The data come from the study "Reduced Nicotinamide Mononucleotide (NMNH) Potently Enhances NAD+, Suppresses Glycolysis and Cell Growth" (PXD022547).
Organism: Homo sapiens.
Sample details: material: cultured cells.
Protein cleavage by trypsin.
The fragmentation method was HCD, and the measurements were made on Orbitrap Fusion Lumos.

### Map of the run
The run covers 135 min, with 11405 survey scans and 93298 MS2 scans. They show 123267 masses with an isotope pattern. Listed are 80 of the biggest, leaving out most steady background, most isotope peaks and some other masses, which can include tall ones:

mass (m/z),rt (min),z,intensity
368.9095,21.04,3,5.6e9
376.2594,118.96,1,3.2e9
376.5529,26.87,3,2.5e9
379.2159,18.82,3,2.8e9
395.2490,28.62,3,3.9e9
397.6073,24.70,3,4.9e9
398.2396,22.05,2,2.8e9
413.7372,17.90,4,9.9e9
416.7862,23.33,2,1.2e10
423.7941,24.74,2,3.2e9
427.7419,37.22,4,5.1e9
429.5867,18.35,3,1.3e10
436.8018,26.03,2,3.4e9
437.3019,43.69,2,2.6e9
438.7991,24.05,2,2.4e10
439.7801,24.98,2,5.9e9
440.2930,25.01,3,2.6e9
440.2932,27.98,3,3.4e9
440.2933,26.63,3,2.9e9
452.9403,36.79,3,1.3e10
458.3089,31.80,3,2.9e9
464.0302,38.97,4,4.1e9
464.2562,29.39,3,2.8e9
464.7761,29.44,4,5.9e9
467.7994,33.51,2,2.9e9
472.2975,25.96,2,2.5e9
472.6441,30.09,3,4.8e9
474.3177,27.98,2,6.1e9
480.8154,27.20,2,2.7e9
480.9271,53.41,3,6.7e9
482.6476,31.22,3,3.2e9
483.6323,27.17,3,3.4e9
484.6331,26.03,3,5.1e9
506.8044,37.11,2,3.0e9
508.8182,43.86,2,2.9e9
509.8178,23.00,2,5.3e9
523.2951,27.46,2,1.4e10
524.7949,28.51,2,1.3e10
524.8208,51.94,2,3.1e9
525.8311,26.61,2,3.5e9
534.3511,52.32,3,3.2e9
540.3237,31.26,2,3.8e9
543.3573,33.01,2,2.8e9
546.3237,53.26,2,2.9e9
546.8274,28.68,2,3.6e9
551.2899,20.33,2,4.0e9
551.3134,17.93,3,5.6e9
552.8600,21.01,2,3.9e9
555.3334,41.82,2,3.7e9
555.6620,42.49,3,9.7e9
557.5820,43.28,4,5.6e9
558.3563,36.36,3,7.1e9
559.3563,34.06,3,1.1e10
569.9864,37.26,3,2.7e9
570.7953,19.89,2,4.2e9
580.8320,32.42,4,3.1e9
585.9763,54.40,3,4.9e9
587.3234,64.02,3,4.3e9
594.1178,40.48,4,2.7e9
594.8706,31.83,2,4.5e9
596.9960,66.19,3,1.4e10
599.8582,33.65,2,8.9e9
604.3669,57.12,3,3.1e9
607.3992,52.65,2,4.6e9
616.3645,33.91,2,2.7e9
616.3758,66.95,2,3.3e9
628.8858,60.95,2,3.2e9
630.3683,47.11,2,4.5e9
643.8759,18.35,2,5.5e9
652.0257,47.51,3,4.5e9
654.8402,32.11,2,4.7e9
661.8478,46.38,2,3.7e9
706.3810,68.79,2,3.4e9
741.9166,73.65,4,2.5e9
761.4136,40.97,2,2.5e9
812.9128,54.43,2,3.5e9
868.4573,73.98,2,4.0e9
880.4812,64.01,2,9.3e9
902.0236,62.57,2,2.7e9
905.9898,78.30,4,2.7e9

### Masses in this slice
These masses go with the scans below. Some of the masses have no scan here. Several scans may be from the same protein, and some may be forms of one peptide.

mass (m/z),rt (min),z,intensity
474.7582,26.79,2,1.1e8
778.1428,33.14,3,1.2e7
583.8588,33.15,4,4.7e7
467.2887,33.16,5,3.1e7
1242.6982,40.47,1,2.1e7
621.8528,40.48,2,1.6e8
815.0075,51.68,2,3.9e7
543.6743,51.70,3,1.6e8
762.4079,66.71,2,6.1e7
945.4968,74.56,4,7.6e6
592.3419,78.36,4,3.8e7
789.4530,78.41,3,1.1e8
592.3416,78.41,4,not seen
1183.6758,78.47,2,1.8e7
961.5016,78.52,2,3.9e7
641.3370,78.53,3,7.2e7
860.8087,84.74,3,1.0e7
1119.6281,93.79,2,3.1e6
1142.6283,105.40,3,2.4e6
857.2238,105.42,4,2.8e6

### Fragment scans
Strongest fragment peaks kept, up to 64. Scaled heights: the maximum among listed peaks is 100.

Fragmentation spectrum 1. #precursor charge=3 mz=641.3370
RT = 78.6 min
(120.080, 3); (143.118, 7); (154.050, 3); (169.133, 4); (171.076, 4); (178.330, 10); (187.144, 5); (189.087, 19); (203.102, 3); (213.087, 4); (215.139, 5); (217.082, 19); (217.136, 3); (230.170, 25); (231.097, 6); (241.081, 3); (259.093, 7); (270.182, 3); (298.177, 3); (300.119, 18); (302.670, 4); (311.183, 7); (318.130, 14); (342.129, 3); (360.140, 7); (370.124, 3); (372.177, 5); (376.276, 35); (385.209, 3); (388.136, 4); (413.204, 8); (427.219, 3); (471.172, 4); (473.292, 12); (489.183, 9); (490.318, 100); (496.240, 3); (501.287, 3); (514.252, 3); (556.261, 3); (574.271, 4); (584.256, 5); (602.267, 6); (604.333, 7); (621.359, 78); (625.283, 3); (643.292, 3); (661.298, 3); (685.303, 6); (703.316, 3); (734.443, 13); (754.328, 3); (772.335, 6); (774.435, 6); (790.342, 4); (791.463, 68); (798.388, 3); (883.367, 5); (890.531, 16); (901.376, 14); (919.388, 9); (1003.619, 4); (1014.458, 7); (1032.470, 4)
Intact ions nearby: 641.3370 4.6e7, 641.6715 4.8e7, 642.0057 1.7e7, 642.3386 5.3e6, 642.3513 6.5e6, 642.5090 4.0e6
Candidates:
  SETITEEELVGLMNK(tmt) - firm, 99%
Identified fragments: 376.276 = y1+; 490.318 = y2+; 621.359 = y3+; 311.183 = y3++; 734.443 = y4+; 791.463 = y5+; 890.531 = y6+; 1003.619 = y7+; 217.082 = b2+; 318.130 = b3+; 661.298 = b6+; 790.342 = b7+; 919.388 = b8+; 1032.470 = b9+; 473.292 = y2-NH3+; 604.333 = y3-NH3+; 302.670 = y3-NH3++; 774.435 = y5-NH3+; 300.119 = b3-H2O+; 413.204 = b4-H2O+; 514.252 = b5-H2O+; 643.292 = b6-H2O+; 772.335 = b7-H2O+; 901.376 = b8-H2O+; 1014.458 = b9-H2O+; 189.087 = a2+; 187.144 = TI-CO internal; 203.102 = ET-CO internal; 213.087 = ET-H2O internal; 215.139 = TI internal; 231.097 = ET internal; 241.081 = EE-H2O internal; 259.093 = EE internal; 270.182 = LVG internal; 342.129 = TEE-H2O internal; 360.140 = TEE internal; 370.124 = EEE-H2O internal; 372.177 = EEL internal; 388.136 = EEE internal; 489.183 = TEEE internal; 230.170 = tag ion

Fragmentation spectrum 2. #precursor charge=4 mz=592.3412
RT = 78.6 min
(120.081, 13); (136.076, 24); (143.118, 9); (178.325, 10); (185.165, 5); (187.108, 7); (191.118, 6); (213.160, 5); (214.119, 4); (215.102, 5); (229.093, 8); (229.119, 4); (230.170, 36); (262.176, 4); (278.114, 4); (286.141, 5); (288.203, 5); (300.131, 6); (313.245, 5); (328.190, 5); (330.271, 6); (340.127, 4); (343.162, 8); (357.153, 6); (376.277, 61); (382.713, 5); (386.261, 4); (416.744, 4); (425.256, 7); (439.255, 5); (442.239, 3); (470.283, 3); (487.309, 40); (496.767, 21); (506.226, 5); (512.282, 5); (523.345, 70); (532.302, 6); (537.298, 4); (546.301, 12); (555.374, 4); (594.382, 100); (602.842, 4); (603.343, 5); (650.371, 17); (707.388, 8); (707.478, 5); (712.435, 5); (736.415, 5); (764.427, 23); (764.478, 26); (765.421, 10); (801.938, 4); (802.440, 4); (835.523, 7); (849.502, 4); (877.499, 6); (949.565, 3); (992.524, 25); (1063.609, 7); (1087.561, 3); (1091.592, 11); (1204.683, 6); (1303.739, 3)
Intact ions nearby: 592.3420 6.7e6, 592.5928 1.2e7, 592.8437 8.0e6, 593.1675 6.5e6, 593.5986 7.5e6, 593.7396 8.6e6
Candidates:
  K(tmt)EYGGLDVLVNNAGIAFK(tmt) - firm, 98%
Identified fragments: 376.277 = y1+; 523.345 = y2+; 262.176 = y2++; 594.382 = y3+; 764.478 = y5+; 835.523 = y6+; 949.565 = y7+; 1063.609 = y8+; 532.302 = y8++; 487.309 = b2+; 650.371 = b3+; 707.388 = b4+; 382.713 = b5++; 877.499 = b6+; 439.255 = b6++; 992.524 = b7+; 496.767 = b7++; 1091.592 = b8+; 546.301 = b8++; 1204.683 = b9+; 602.842 = b9++; 1303.739 = b10+; 801.938 = b13++; 470.283 = b2-NH3+; 537.298 = b8-H2O++; 330.271 = a1+; 849.502 = a6+; 185.165 = VL-CO internal; 187.108 = DV-CO internal; 213.160 = VL internal; 214.119 = VN internal; 215.102 = DV internal; 229.093 = NN internal; 229.119 = LD internal; 278.114 = YGG internal; 286.141 = GLD internal; 300.131 = NNA internal; 343.162 = GGLD internal; 357.153 = NNAG internal; 120.081 = imm. F; 136.076 = imm. Y; 230.170 = tag ion; 603.343 = b9++ isotope; 802.440 = b13++ isotope

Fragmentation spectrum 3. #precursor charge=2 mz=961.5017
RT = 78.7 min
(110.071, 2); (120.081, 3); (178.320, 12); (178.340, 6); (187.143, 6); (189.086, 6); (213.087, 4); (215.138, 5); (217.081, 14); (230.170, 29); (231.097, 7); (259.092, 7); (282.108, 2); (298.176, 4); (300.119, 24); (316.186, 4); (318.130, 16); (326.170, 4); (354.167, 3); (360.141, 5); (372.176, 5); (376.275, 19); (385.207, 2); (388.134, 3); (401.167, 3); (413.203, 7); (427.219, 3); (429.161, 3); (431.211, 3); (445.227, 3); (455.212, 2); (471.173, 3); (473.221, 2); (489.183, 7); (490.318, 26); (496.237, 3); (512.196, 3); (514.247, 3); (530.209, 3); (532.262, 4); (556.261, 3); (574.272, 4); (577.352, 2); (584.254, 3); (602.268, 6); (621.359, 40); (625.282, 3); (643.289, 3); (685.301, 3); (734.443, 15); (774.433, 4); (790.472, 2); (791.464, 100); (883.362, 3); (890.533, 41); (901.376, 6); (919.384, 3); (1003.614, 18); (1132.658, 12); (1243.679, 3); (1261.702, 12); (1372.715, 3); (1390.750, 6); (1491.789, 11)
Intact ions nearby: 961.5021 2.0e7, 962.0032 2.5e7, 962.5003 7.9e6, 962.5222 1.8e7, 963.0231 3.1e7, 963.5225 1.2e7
Same neutral mass as scan 1, in a different charge state and at about the same time. Shared peaks include that scan's b8+, y1+, y2+, y3+, y4+, y5+, y6+ and y7+.
Candidates:
  SETITEEELVGLMNK(tmt) - firm, 99%
Identified fragments: 376.275 = y1+; 490.318 = y2+; 621.359 = y3+; 734.443 = y4+; 791.464 = y5+; 890.533 = y6+; 1003.614 = y7+; 1132.658 = y8+; 1261.702 = y9+; 1390.750 = y10+; 1491.789 = y11+; 217.081 = b2+; 318.130 = b3+; 431.211 = b4+; 532.262 = b5+; 919.384 = b8+; 774.433 = y5-NH3+; 1243.679 = y9-H2O+; 300.119 = b3-H2O+; 413.203 = b4-H2O+; 514.247 = b5-H2O+; 643.289 = b6-H2O+; 901.376 = b8-H2O+; 189.086 = a2+; 187.143 = TI-CO internal; 213.087 = ET-H2O internal; 215.138 = TI internal; 231.097 = ET internal; 259.092 = EE internal; 298.176 = TIT-H2O internal; 316.186 = TIT internal; 354.167 = EEL-H2O internal; 360.141 = TEE internal; 372.176 = EEL internal; 388.134 = EEE internal; 445.227 = ETIT internal; 473.221 = ITEE internal; 489.183 = TEEE internal; 230.170 = tag ion

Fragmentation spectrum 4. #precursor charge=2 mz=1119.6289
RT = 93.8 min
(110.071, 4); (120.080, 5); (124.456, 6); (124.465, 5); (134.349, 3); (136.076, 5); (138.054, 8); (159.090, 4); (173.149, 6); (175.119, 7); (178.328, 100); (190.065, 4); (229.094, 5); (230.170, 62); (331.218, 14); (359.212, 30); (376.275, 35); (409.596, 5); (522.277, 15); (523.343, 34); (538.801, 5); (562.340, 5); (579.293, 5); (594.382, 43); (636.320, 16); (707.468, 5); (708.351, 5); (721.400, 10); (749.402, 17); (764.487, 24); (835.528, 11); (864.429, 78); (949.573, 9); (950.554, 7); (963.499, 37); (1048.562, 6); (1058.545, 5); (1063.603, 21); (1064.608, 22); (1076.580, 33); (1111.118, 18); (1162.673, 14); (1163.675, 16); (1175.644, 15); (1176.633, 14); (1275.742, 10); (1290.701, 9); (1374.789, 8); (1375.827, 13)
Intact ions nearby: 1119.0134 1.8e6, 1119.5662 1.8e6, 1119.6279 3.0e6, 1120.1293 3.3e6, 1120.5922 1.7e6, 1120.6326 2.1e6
Against scan 2, the neutral mass is about 128.09 Da lighter. The peaks in common include scan 2's y1+, y2+, y3+, y5+, y6+, y7+ and y8+. Moved by the same mass: that scan's b2+ to 359.212 (b1+ here), b3+ to 522.277 (b2+ here), b4+ to 579.293 (b3+ here), b6+ to 749.402 (b5+ here), b7+ to 864.429 (b6+ here).
Candidates:
  (tmt)-EYGGLDVLVNNAGIAFK(tmt) - firm, 99%
Identified fragments: 376.275 = y1+; 523.343 = y2+; 594.382 = y3+; 707.468 = y4+; 764.487 = y5+; 835.528 = y6+; 949.573 = y7+; 1063.603 = y8+; 1162.673 = y9+; 1275.742 = y10+; 359.212 = b1+; 522.277 = b2+; 579.293 = b3+; 636.320 = b4+; 749.402 = b5+; 864.429 = b6+; 963.499 = b7+; 1076.580 = b8+; 1175.644 = b9+; 331.218 = a1+; 1111.118 = p-NH3++; 229.094 = NN internal; 120.080 = imm. F; 136.076 = imm. Y; 230.170 = tag ion; 1064.608 = y8+ isotope; 1163.675 = y9+ isotope

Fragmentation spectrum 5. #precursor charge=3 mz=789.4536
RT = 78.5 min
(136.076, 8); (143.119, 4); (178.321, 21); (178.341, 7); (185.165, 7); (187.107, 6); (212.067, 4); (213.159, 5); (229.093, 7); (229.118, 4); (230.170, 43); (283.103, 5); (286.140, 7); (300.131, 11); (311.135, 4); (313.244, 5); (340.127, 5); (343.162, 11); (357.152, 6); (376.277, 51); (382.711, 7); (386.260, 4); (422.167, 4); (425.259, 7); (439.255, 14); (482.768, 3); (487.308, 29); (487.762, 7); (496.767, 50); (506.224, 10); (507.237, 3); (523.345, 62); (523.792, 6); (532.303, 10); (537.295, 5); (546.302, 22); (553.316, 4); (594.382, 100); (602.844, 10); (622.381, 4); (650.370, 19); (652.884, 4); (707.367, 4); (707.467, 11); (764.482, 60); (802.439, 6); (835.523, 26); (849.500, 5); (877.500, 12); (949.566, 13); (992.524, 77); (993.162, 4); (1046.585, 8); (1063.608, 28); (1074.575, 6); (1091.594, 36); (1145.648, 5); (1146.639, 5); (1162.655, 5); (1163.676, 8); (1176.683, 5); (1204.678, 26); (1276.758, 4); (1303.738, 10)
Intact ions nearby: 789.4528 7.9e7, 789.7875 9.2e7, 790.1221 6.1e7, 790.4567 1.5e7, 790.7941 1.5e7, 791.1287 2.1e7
The same neutral mass as scan 2, at another charge and at about the same time. Recurring here: that scan's y1+, y2+, y3+, y5+, y6+, y7+, y8+ and y8++.
Candidates:
  K(tmt)EYGGLDVLVNNAGIAFK(tmt) - fair, 70%
  (tmt)-KEYGGLDVLVNNAGIAFK(tmt) - speculative, 25%
Localization is not certain.
Identified fragments (top candidate): 376.277 = y1+; 523.345 = y2+; 594.382 = y3+; 707.467 = y4+; 764.482 = y5+; 835.523 = y6+; 949.566 = y7+; 1063.608 = y8+; 532.303 = y8++; 487.308 = b2+; 650.370 = b3+; 382.711 = b5++; 877.500 = b6+; 439.255 = b6++; 992.524 = b7+; 496.767 = b7++; 1091.594 = b8+; 546.302 = b8++; 1204.678 = b9+; 602.844 = b9++; 1303.738 = b10+; 1046.585 = y8-NH3+; 523.792 = y8-NH3++; 1145.648 = y9-NH3+; 487.762 = b7-H2O++; 1074.575 = b8-NH3+; 537.295 = b8-H2O++; 622.381 = a3+; 849.500 = a6+; 1176.683 = a9+; 185.165 = VL-CO internal; 213.159 = VL internal; 229.093 = NN internal; 229.118 = LD internal; 286.140 = GLD internal; 300.131 = NNA internal; 343.162 = GGLD internal; 357.152 = NNAG internal; 136.076 = imm. Y; 230.170 = tag ion

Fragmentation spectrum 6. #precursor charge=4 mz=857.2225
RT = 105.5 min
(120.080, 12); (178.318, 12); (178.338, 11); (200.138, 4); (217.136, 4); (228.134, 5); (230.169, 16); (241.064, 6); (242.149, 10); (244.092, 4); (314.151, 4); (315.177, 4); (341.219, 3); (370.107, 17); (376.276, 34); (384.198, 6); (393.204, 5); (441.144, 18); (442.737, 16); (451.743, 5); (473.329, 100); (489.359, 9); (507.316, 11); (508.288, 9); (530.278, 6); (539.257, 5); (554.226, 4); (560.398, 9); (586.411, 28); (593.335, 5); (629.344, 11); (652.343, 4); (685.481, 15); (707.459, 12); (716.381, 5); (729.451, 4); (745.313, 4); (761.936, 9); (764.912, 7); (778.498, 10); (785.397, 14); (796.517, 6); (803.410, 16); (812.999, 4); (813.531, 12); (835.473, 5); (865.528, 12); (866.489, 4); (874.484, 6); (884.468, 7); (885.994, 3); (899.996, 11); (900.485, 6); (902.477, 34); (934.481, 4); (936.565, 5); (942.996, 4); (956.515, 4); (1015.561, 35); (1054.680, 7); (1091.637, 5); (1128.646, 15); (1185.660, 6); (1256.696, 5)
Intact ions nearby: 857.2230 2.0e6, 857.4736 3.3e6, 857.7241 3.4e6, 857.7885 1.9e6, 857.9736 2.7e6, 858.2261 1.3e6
Candidates:
  (tmt)-NEGVSSVLLGASNADQLMENIGAIQVLPK(tmt) - firm, 99%
Identified fragments: 376.276 = y1+; 473.329 = y2+; 586.411 = y3+; 685.481 = y4+; 813.531 = y5+; 1054.680 = y8+; 530.278 = b3+; 629.344 = b4+; 716.381 = b5+; 803.410 = b6+; 902.477 = b7+; 1015.561 = b8+; 1128.646 = b9+; 1185.660 = b10+; 1256.696 = b11+; 796.517 = y5-NH3+; 785.397 = b6-H2O+; 884.468 = b7-H2O+; 874.484 = a7+; 200.138 = NI-CO internal; 228.134 = NI internal; 242.149 = QL internal; 244.092 = DQ internal; 341.219 = IQV internal; 230.169 = tag ion

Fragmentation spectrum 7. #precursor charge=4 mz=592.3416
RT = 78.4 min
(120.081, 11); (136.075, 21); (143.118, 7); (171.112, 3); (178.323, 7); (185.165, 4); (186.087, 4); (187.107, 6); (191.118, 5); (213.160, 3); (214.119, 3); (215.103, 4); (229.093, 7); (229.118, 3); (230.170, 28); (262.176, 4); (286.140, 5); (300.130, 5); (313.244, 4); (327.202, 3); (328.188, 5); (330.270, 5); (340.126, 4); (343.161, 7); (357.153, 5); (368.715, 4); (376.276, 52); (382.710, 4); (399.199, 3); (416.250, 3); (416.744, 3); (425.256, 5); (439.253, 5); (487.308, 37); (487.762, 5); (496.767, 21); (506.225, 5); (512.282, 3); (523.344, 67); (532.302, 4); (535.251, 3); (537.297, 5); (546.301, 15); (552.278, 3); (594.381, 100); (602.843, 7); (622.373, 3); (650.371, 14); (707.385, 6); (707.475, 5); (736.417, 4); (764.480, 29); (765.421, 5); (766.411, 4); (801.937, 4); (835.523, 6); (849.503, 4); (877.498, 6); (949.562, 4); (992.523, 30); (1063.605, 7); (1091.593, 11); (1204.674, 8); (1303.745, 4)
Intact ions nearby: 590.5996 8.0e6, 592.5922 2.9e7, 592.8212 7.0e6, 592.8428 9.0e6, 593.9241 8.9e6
The same precursor as scan 2 and at about the same time. Recurring here: scan 2's y1+, y2+, y2++, y3+, y5+, y6+, y7+ and y8+.
Candidates:
  K(tmt)EYGGLDVLVNNAGIAFK(tmt) - firm, 98%
Identified fragments: 376.276 = y1+; 523.344 = y2+; 262.176 = y2++; 594.381 = y3+; 764.480 = y5+; 835.523 = y6+; 949.562 = y7+; 1063.605 = y8+; 487.308 = b2+; 650.371 = b3+; 707.385 = b4+; 382.710 = b5++; 877.498 = b6+; 439.253 = b6++; 992.523 = b7+; 496.767 = b7++; 1091.593 = b8+; 546.301 = b8++; 1204.674 = b9+; 602.843 = b9++; 1303.745 = b10+; 766.411 = b12++; 801.937 = b13++; 487.762 = b7-H2O++; 537.297 = b8-H2O++; 330.270 = a1+; 622.373 = a3+; 849.503 = a6+; 143.118 = GL-CO internal; 171.112 = GL internal; 185.165 = VL-CO internal; 186.087 = NA internal; 187.107 = DV-CO internal; 213.160 = VL internal; 214.119 = VN internal; 215.103 = DV internal; 229.093 = NN internal; 229.118 = LD internal; 286.140 = GLD internal; 300.130 = NNA internal; 327.202 = LVN internal; 328.188 = LDV internal; 343.161 = GGLD internal; 357.153 = NNAG internal; 399.199 = VNNA internal; 120.081 = imm. F; 136.075 = imm. Y; 230.170 = tag ion

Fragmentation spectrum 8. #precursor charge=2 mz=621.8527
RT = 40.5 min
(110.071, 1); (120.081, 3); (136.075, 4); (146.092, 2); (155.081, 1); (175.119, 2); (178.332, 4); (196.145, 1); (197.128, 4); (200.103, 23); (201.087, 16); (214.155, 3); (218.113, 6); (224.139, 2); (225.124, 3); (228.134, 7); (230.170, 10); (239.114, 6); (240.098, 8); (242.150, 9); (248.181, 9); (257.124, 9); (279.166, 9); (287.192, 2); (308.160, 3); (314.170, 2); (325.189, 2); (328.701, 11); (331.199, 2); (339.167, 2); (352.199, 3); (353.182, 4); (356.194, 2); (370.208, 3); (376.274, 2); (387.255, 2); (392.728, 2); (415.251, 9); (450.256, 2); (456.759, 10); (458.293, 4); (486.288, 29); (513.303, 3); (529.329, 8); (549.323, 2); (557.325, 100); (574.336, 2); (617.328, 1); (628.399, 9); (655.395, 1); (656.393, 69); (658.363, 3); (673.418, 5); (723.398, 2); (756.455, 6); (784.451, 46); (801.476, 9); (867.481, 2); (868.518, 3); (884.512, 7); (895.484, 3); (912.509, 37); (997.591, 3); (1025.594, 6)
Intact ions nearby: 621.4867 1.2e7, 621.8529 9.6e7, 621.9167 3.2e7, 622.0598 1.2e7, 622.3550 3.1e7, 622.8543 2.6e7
Candidates:
  (tmt)-GQAAVQQLQA - firm, 99%
Identified fragments: 218.113 = y2+; 331.199 = y3+; 287.192 = b1+; 415.251 = b2+; 486.288 = b3+; 557.325 = b4+; 656.393 = b5+; 784.451 = b6+; 912.509 = b7+; 1025.594 = b8+; 200.103 = y2-H2O+; 201.087 = y2-NH3+; 314.170 = y3-NH3+; 895.484 = b7-NH3+; 387.255 = a2+; 458.293 = a3+; 529.329 = a4+; 628.399 = a5+; 756.455 = a6+; 884.512 = a7+; 214.155 = QL-CO internal; 228.134 = VQ internal; 242.150 = QL internal; 257.124 = QQ internal; 356.194 = VQQ internal; 370.208 = QQL internal; 230.170 = tag ion

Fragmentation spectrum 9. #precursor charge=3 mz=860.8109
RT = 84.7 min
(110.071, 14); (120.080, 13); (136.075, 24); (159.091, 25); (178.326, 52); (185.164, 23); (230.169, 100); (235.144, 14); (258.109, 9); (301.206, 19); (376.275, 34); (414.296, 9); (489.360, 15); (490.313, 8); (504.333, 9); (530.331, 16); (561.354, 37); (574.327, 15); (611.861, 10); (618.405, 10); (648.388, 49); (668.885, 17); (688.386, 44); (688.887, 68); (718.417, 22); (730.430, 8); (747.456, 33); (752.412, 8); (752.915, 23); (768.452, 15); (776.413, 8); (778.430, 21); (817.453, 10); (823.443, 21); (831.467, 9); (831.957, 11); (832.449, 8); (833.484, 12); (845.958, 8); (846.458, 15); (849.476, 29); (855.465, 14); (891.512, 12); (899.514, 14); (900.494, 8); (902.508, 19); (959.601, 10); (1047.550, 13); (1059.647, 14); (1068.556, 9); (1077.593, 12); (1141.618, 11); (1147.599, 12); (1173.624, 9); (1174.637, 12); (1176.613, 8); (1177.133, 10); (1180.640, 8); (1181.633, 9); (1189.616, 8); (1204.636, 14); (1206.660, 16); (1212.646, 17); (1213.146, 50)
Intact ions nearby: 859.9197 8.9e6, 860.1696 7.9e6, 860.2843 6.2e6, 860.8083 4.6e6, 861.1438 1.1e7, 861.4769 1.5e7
Candidates:
  (tmt)-ALC(cam)SEK(tmt)LDQWLC(cam)EK(tmt)L - firm, 99%
Identified fragments: 489.360 = y2+; 618.405 = y3+; 778.430 = y4+; 891.512 = y5+; 1077.593 = y6+; 301.206 = b1+; 414.296 = b2+; 574.327 = b3+; 688.386 = b8++; 752.412 = b9++; 159.091 = imm. W; 230.169 = tag ion; 688.887 = b8++ isotope

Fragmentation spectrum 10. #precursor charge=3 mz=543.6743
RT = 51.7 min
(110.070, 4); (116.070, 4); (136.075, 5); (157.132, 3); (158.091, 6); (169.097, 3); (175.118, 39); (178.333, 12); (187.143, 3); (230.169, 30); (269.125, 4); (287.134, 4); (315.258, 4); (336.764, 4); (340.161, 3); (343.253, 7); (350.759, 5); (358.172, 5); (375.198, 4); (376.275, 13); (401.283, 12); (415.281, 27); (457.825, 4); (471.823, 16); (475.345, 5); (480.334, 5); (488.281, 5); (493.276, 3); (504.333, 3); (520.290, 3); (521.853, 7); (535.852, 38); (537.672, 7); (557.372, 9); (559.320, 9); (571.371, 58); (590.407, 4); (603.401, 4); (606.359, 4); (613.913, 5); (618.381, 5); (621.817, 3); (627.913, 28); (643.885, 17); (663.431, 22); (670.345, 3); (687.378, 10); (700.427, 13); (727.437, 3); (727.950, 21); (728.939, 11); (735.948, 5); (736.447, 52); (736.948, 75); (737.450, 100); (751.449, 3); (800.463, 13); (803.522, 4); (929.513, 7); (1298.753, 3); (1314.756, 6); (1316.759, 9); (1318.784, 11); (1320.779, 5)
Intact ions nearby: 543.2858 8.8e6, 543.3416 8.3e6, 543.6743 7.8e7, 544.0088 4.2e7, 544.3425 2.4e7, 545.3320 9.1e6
Candidates:
  (tmt)-LK(tmt)ELQAIAER - firm, 99%
Identified fragments: 175.118 = y1+; 375.198 = y3+; 488.281 = y4+; 559.320 = y5+; 687.378 = y6+; 800.463 = y7+; 929.513 = y8+; 643.885 = y9++; 343.253 = b1+; 350.759 = b2++; 415.281 = b3++; 471.823 = b4++; 535.852 = b5++; 571.371 = b6++; 627.913 = b7++; 663.431 = b8++; 727.950 = b9++; 158.091 = y1-NH3+; 287.134 = y2-NH3+; 358.172 = y3-NH3+; 670.345 = y6-NH3+; 315.258 = a1+; 537.672 = p-H2O+++; 230.169 = tag ion

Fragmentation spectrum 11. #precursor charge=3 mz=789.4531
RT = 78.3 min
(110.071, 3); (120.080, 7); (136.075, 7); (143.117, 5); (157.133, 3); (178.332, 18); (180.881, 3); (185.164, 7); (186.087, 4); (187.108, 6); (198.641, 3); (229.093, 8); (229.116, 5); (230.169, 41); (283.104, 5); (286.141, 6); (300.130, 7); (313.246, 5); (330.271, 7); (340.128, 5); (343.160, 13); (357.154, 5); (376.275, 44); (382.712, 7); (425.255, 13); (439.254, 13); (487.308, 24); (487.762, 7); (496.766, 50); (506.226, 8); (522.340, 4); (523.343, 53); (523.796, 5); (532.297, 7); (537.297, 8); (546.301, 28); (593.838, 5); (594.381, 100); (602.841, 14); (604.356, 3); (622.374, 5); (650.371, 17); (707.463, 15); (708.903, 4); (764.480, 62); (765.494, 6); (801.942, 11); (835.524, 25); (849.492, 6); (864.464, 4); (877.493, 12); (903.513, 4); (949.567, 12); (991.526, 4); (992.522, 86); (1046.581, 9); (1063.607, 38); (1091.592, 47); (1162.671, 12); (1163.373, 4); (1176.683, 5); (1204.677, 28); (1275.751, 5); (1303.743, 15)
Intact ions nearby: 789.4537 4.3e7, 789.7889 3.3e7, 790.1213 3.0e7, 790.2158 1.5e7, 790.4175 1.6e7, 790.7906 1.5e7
The same neutral mass as scan 7, at another charge and at about the same time. Recurring here: scan 7's b13++, y1+, y2+, y3+, y5+, y6+, y7+ and y8+.
Candidates:
  K(tmt)EYGGLDVLVNNAGIAFK(tmt) - good, 90%
  (tmt)-KEYGGLDVLVNNAGIAFK(tmt) - speculative, 5%
Localization is not certain.
Identified fragments (top candidate): 376.275 = y1+; 523.343 = y2+; 594.381 = y3+; 707.463 = y4+; 764.480 = y5+; 835.524 = y6+; 949.567 = y7+; 1063.607 = y8+; 1162.671 = y9+; 1275.751 = y10+; 487.308 = b2+; 650.371 = b3+; 382.712 = b5++; 877.493 = b6+; 439.254 = b6++; 992.522 = b7+; 496.766 = b7++; 1091.592 = b8+; 546.301 = b8++; 1204.677 = b9+; 602.841 = b9++; 1303.743 = b10+; 801.942 = b13++; 1046.581 = y8-NH3+; 523.796 = y8-NH3++; 487.762 = b7-H2O++; 537.297 = b8-H2O++; 593.838 = b9-H2O++; 330.271 = a1+; 622.374 = a3+; 1176.683 = a9+; 186.087 = NA internal; 229.093 = NN internal; 229.116 = LD internal; 286.141 = GLD internal; 300.130 = NNA internal; 343.160 = GGLD internal; 357.154 = NNAG internal; 120.080 = imm. F; 136.075 = imm. Y; 230.169 = tag ion

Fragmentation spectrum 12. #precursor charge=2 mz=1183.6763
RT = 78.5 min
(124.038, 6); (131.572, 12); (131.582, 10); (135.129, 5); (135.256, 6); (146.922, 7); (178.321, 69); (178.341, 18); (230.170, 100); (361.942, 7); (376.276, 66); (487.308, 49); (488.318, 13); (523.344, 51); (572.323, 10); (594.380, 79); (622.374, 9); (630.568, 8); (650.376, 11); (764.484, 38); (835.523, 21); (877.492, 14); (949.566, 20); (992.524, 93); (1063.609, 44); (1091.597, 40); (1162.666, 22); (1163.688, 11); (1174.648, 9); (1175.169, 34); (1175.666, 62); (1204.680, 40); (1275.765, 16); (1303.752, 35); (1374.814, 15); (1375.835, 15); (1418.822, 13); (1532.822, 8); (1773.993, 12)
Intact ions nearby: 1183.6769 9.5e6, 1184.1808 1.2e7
Same neutral mass as scan 11, in a different charge state and at about the same time. Shared peaks include scan 11's y2+, y3+, y5+, y6+, y7+, y8+, y9+ and y10+.
Candidates:
  K(tmt)EYGGLDVLVNNAGIAFK(tmt) - firm, 98%
Identified fragments: 376.276 = y1+; 523.344 = y2+; 594.380 = y3+; 764.484 = y5+; 835.523 = y6+; 949.566 = y7+; 1063.609 = y8+; 1162.666 = y9+; 1275.765 = y10+; 1374.814 = y11+; 487.308 = b2+; 650.376 = b3+; 877.492 = b6+; 992.524 = b7+; 1091.597 = b8+; 1204.680 = b9+; 1303.752 = b10+; 622.374 = a3+; 1175.169 = p-NH3++; 230.170 = tag ion; 1175.666 = p-NH3++ isotope

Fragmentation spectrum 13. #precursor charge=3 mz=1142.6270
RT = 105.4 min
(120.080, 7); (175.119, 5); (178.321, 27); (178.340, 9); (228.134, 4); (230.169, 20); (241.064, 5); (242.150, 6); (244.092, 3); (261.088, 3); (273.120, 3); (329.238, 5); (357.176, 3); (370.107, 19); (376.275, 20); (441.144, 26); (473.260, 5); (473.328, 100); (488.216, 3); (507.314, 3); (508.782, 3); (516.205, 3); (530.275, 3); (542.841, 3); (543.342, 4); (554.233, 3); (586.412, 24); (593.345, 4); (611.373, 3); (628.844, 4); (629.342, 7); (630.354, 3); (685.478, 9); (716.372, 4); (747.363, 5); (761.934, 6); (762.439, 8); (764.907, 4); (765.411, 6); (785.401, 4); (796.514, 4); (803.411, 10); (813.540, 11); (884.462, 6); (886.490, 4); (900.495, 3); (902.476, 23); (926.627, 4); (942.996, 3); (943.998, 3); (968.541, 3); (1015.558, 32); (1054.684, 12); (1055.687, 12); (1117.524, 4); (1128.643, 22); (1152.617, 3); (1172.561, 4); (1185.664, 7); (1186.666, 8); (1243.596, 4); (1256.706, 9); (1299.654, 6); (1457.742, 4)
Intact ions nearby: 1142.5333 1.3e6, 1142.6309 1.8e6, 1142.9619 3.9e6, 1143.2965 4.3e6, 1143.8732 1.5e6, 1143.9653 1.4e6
The same neutral mass as scan 6, in a different charge state and at about the same time. The peaks in common include that scan's b10+, b11+, y1+, y2+, y3+, y4+, y5+ and y8+.
Candidates:
  (tmt)-NEGVSSVLLGASNADQLMENIGAIQVLPK(tmt) - firm, 99%
Identified fragments: 376.275 = y1+; 473.328 = y2+; 586.412 = y3+; 685.478 = y4+; 813.540 = y5+; 926.627 = y6+; 1054.684 = y8+; 473.260 = b2+; 530.275 = b3+; 629.342 = b4+; 716.372 = b5+; 803.411 = b6+; 902.476 = b7+; 1015.558 = b8+; 1128.643 = b9+; 1185.664 = b10+; 1256.706 = b11+; 796.514 = y5-NH3+; 762.439 = y12-H2O++; 785.401 = b6-H2O+; 884.462 = b7-H2O+; 228.134 = NI internal; 242.150 = QL internal; 244.092 = DQ internal; 261.088 = ME internal; 273.120 = ASN internal; 357.176 = DQL internal; 488.216 = DQLM internal; 230.169 = tag ion; 1055.687 = y8+ isotope; 1186.666 = b10+ isotope

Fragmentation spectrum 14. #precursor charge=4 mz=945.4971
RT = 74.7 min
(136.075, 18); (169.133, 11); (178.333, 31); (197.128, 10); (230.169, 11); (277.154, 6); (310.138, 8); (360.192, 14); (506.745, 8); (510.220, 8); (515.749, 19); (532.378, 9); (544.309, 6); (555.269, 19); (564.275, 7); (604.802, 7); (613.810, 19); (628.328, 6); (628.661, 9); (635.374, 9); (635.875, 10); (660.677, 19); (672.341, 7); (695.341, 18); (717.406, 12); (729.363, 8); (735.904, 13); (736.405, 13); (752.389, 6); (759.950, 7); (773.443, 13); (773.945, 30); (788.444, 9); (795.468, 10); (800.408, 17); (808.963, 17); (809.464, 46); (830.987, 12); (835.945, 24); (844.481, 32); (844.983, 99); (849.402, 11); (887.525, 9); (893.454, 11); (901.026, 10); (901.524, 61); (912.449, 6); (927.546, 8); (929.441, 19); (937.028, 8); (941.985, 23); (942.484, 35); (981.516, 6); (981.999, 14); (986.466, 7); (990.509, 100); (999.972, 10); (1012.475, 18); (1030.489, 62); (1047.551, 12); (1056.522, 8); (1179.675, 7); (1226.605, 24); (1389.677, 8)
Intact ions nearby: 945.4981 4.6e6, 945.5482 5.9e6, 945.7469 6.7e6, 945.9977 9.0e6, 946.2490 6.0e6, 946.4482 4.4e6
Candidates:
  (tmt)-SPEEGAETPVYLALLPPDAEGPHGQFVSEK(tmt)R - good, 85%
Identified fragments: 532.378 = y2+; 1179.675 = y8+; 735.904 = y11++; 835.945 = y13++; 893.454 = y14++; 941.985 = y15++; 628.328 = y15+++; 990.509 = y16++; 660.677 = y16+++; 672.341 = b4+; 729.363 = b5+; 800.408 = b6+; 929.441 = b7+; 1030.489 = b8+; 1226.605 = b10+; 1389.677 = b11+; 981.516 = y16-H2O++; 981.999 = y16-NH3++; 1012.475 = b8-H2O+; 310.138 = PPD internal; 360.192 = PVY internal; 510.220 = PPDAE internal; 136.075 = imm. Y; 230.169 = tag ion; 628.661 = y15+++ isotope; 736.405 = y11++ isotope; 942.484 = y15++ isotope

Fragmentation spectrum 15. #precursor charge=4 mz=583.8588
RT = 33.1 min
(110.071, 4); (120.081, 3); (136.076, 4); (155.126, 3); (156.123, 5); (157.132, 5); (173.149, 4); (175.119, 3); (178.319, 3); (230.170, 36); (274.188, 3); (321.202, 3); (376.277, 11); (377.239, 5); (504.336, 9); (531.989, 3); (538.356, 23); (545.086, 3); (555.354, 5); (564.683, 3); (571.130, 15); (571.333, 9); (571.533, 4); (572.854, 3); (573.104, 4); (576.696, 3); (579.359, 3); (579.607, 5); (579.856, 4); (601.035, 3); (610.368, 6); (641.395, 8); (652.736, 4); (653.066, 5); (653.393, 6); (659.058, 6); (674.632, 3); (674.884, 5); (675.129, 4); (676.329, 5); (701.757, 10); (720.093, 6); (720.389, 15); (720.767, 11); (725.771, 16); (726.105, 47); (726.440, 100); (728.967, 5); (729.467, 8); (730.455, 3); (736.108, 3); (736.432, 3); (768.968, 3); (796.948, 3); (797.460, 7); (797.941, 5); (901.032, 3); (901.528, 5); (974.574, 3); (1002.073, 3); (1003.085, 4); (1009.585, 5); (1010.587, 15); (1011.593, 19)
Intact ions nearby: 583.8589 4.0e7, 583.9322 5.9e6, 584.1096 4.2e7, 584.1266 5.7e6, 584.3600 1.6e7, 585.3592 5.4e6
Candidates:
  (tmt)-FVEDTK(tmt)K(tmt)GVHQK(tmt) - firm, 99%
Identified fragments: 376.277 = y1+; 504.336 = y2+; 641.395 = y3+; 321.202 = y3++; 538.356 = y8+++; 576.696 = y9+++; 652.736 = y11+++; 377.239 = b1+; 564.683 = b9+++; 610.368 = b10+++; 579.359 = p-H2O++++; 579.607 = p-NH3++++; 110.071 = imm. H; 120.081 = imm. F; 230.170 = tag ion; 579.856 = p-NH3++++ isotope; 653.066 = y11+++ isotope

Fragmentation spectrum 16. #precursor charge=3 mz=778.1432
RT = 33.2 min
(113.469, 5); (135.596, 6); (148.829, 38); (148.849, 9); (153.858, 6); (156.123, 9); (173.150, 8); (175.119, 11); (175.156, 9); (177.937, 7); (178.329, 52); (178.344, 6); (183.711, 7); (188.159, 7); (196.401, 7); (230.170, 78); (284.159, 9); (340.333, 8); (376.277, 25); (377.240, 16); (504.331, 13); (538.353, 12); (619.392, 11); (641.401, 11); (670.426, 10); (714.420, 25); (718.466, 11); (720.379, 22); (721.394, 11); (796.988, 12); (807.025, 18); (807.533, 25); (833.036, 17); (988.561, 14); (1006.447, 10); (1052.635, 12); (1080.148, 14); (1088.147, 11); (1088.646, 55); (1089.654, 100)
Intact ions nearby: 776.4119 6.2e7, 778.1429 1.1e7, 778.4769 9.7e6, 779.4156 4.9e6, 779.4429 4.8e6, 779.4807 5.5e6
The same neutral mass as scan 15, in a different charge state and at about the same time. Recurring here: scan 15's b1+, y1+, y2+ and y3+.
Candidates:
  (tmt)-FVEDTK(tmt)K(tmt)GVHQK(tmt) - firm, 99%
Identified fragments: 376.277 = y1+; 504.331 = y2+; 641.401 = y3+; 807.025 = y8++; 377.240 = b1+; 720.379 = b4+; 796.988 = b8++; 230.170 = tag ion; 807.533 = y8++ isotope

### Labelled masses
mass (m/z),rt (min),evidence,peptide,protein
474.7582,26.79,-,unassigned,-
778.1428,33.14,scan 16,(tmt)-FVEDTK(tmt)K(tmt)GVHQK(tmt),CBR1
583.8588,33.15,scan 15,(tmt)-FVEDTK(tmt)K(tmt)GVHQK(tmt),CBR1
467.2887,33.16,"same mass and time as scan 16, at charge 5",(tmt)-FVEDTK(tmt)K(tmt)GVHQK(tmt),CBR1
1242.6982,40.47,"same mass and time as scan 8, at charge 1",(tmt)-GQAAVQQLQA,CBR1 (or a close relative)
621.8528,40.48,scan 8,(tmt)-GQAAVQQLQA,CBR1 (or a close relative)
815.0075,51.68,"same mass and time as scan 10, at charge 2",(tmt)-LK(tmt)ELQAIAER,KCNAB2
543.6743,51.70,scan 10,(tmt)-LK(tmt)ELQAIAER,KCNAB2
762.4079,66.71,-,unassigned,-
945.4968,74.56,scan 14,(tmt)-SPEEGAETPVYLALLPPDAEGPHGQFVSEK(tmt)R,CBR1
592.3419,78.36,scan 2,K(tmt)EYGGLDVLVNNAGIAFK(tmt),CBR1
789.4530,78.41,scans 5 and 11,K(tmt)EYGGLDVLVNNAGIAFK(tmt) (site uncertain),CBR1
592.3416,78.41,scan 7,K(tmt)EYGGLDVLVNNAGIAFK(tmt),CBR1
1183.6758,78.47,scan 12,K(tmt)EYGGLDVLVNNAGIAFK(tmt),CBR1
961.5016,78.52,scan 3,SETITEEELVGLMNK(tmt),CBR1
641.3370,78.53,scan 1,SETITEEELVGLMNK(tmt),CBR1
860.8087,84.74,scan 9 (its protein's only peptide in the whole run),(tmt)-ALC(cam)SEK(tmt)LDQWLC(cam)EK(tmt)L,"LALBA of Bos taurus, a contaminant (rests on one peptide)"
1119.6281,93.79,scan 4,(tmt)-EYGGLDVLVNNAGIAFK(tmt),CBR1
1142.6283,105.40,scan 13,(tmt)-NEGVSSVLLGASNADQLMENIGAIQVLPK(tmt),KCNAB2
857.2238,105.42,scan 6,(tmt)-NEGVSSVLLGASNADQLMENIGAIQVLPK(tmt),KCNAB2

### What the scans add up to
- Scans 1, 2, 3, 4, 5, 7, 8, 11, 12, 14, 15 and 16: 6 peptides of Carbonyl reductase [NADPH] 1 (CBR1, P16152). These scans cover residues 43-52, 79-96, 160-186 and 243-273 of its 277 residues. 1 of the peptides could also come from a close relative.
- Scans 6, 10 and 13: 2 peptides of Voltage-gated potassium channel subunit beta-2 (KCNAB2, Q13303). These scans cover residues 289-298 and 314-342 of its 367 residues.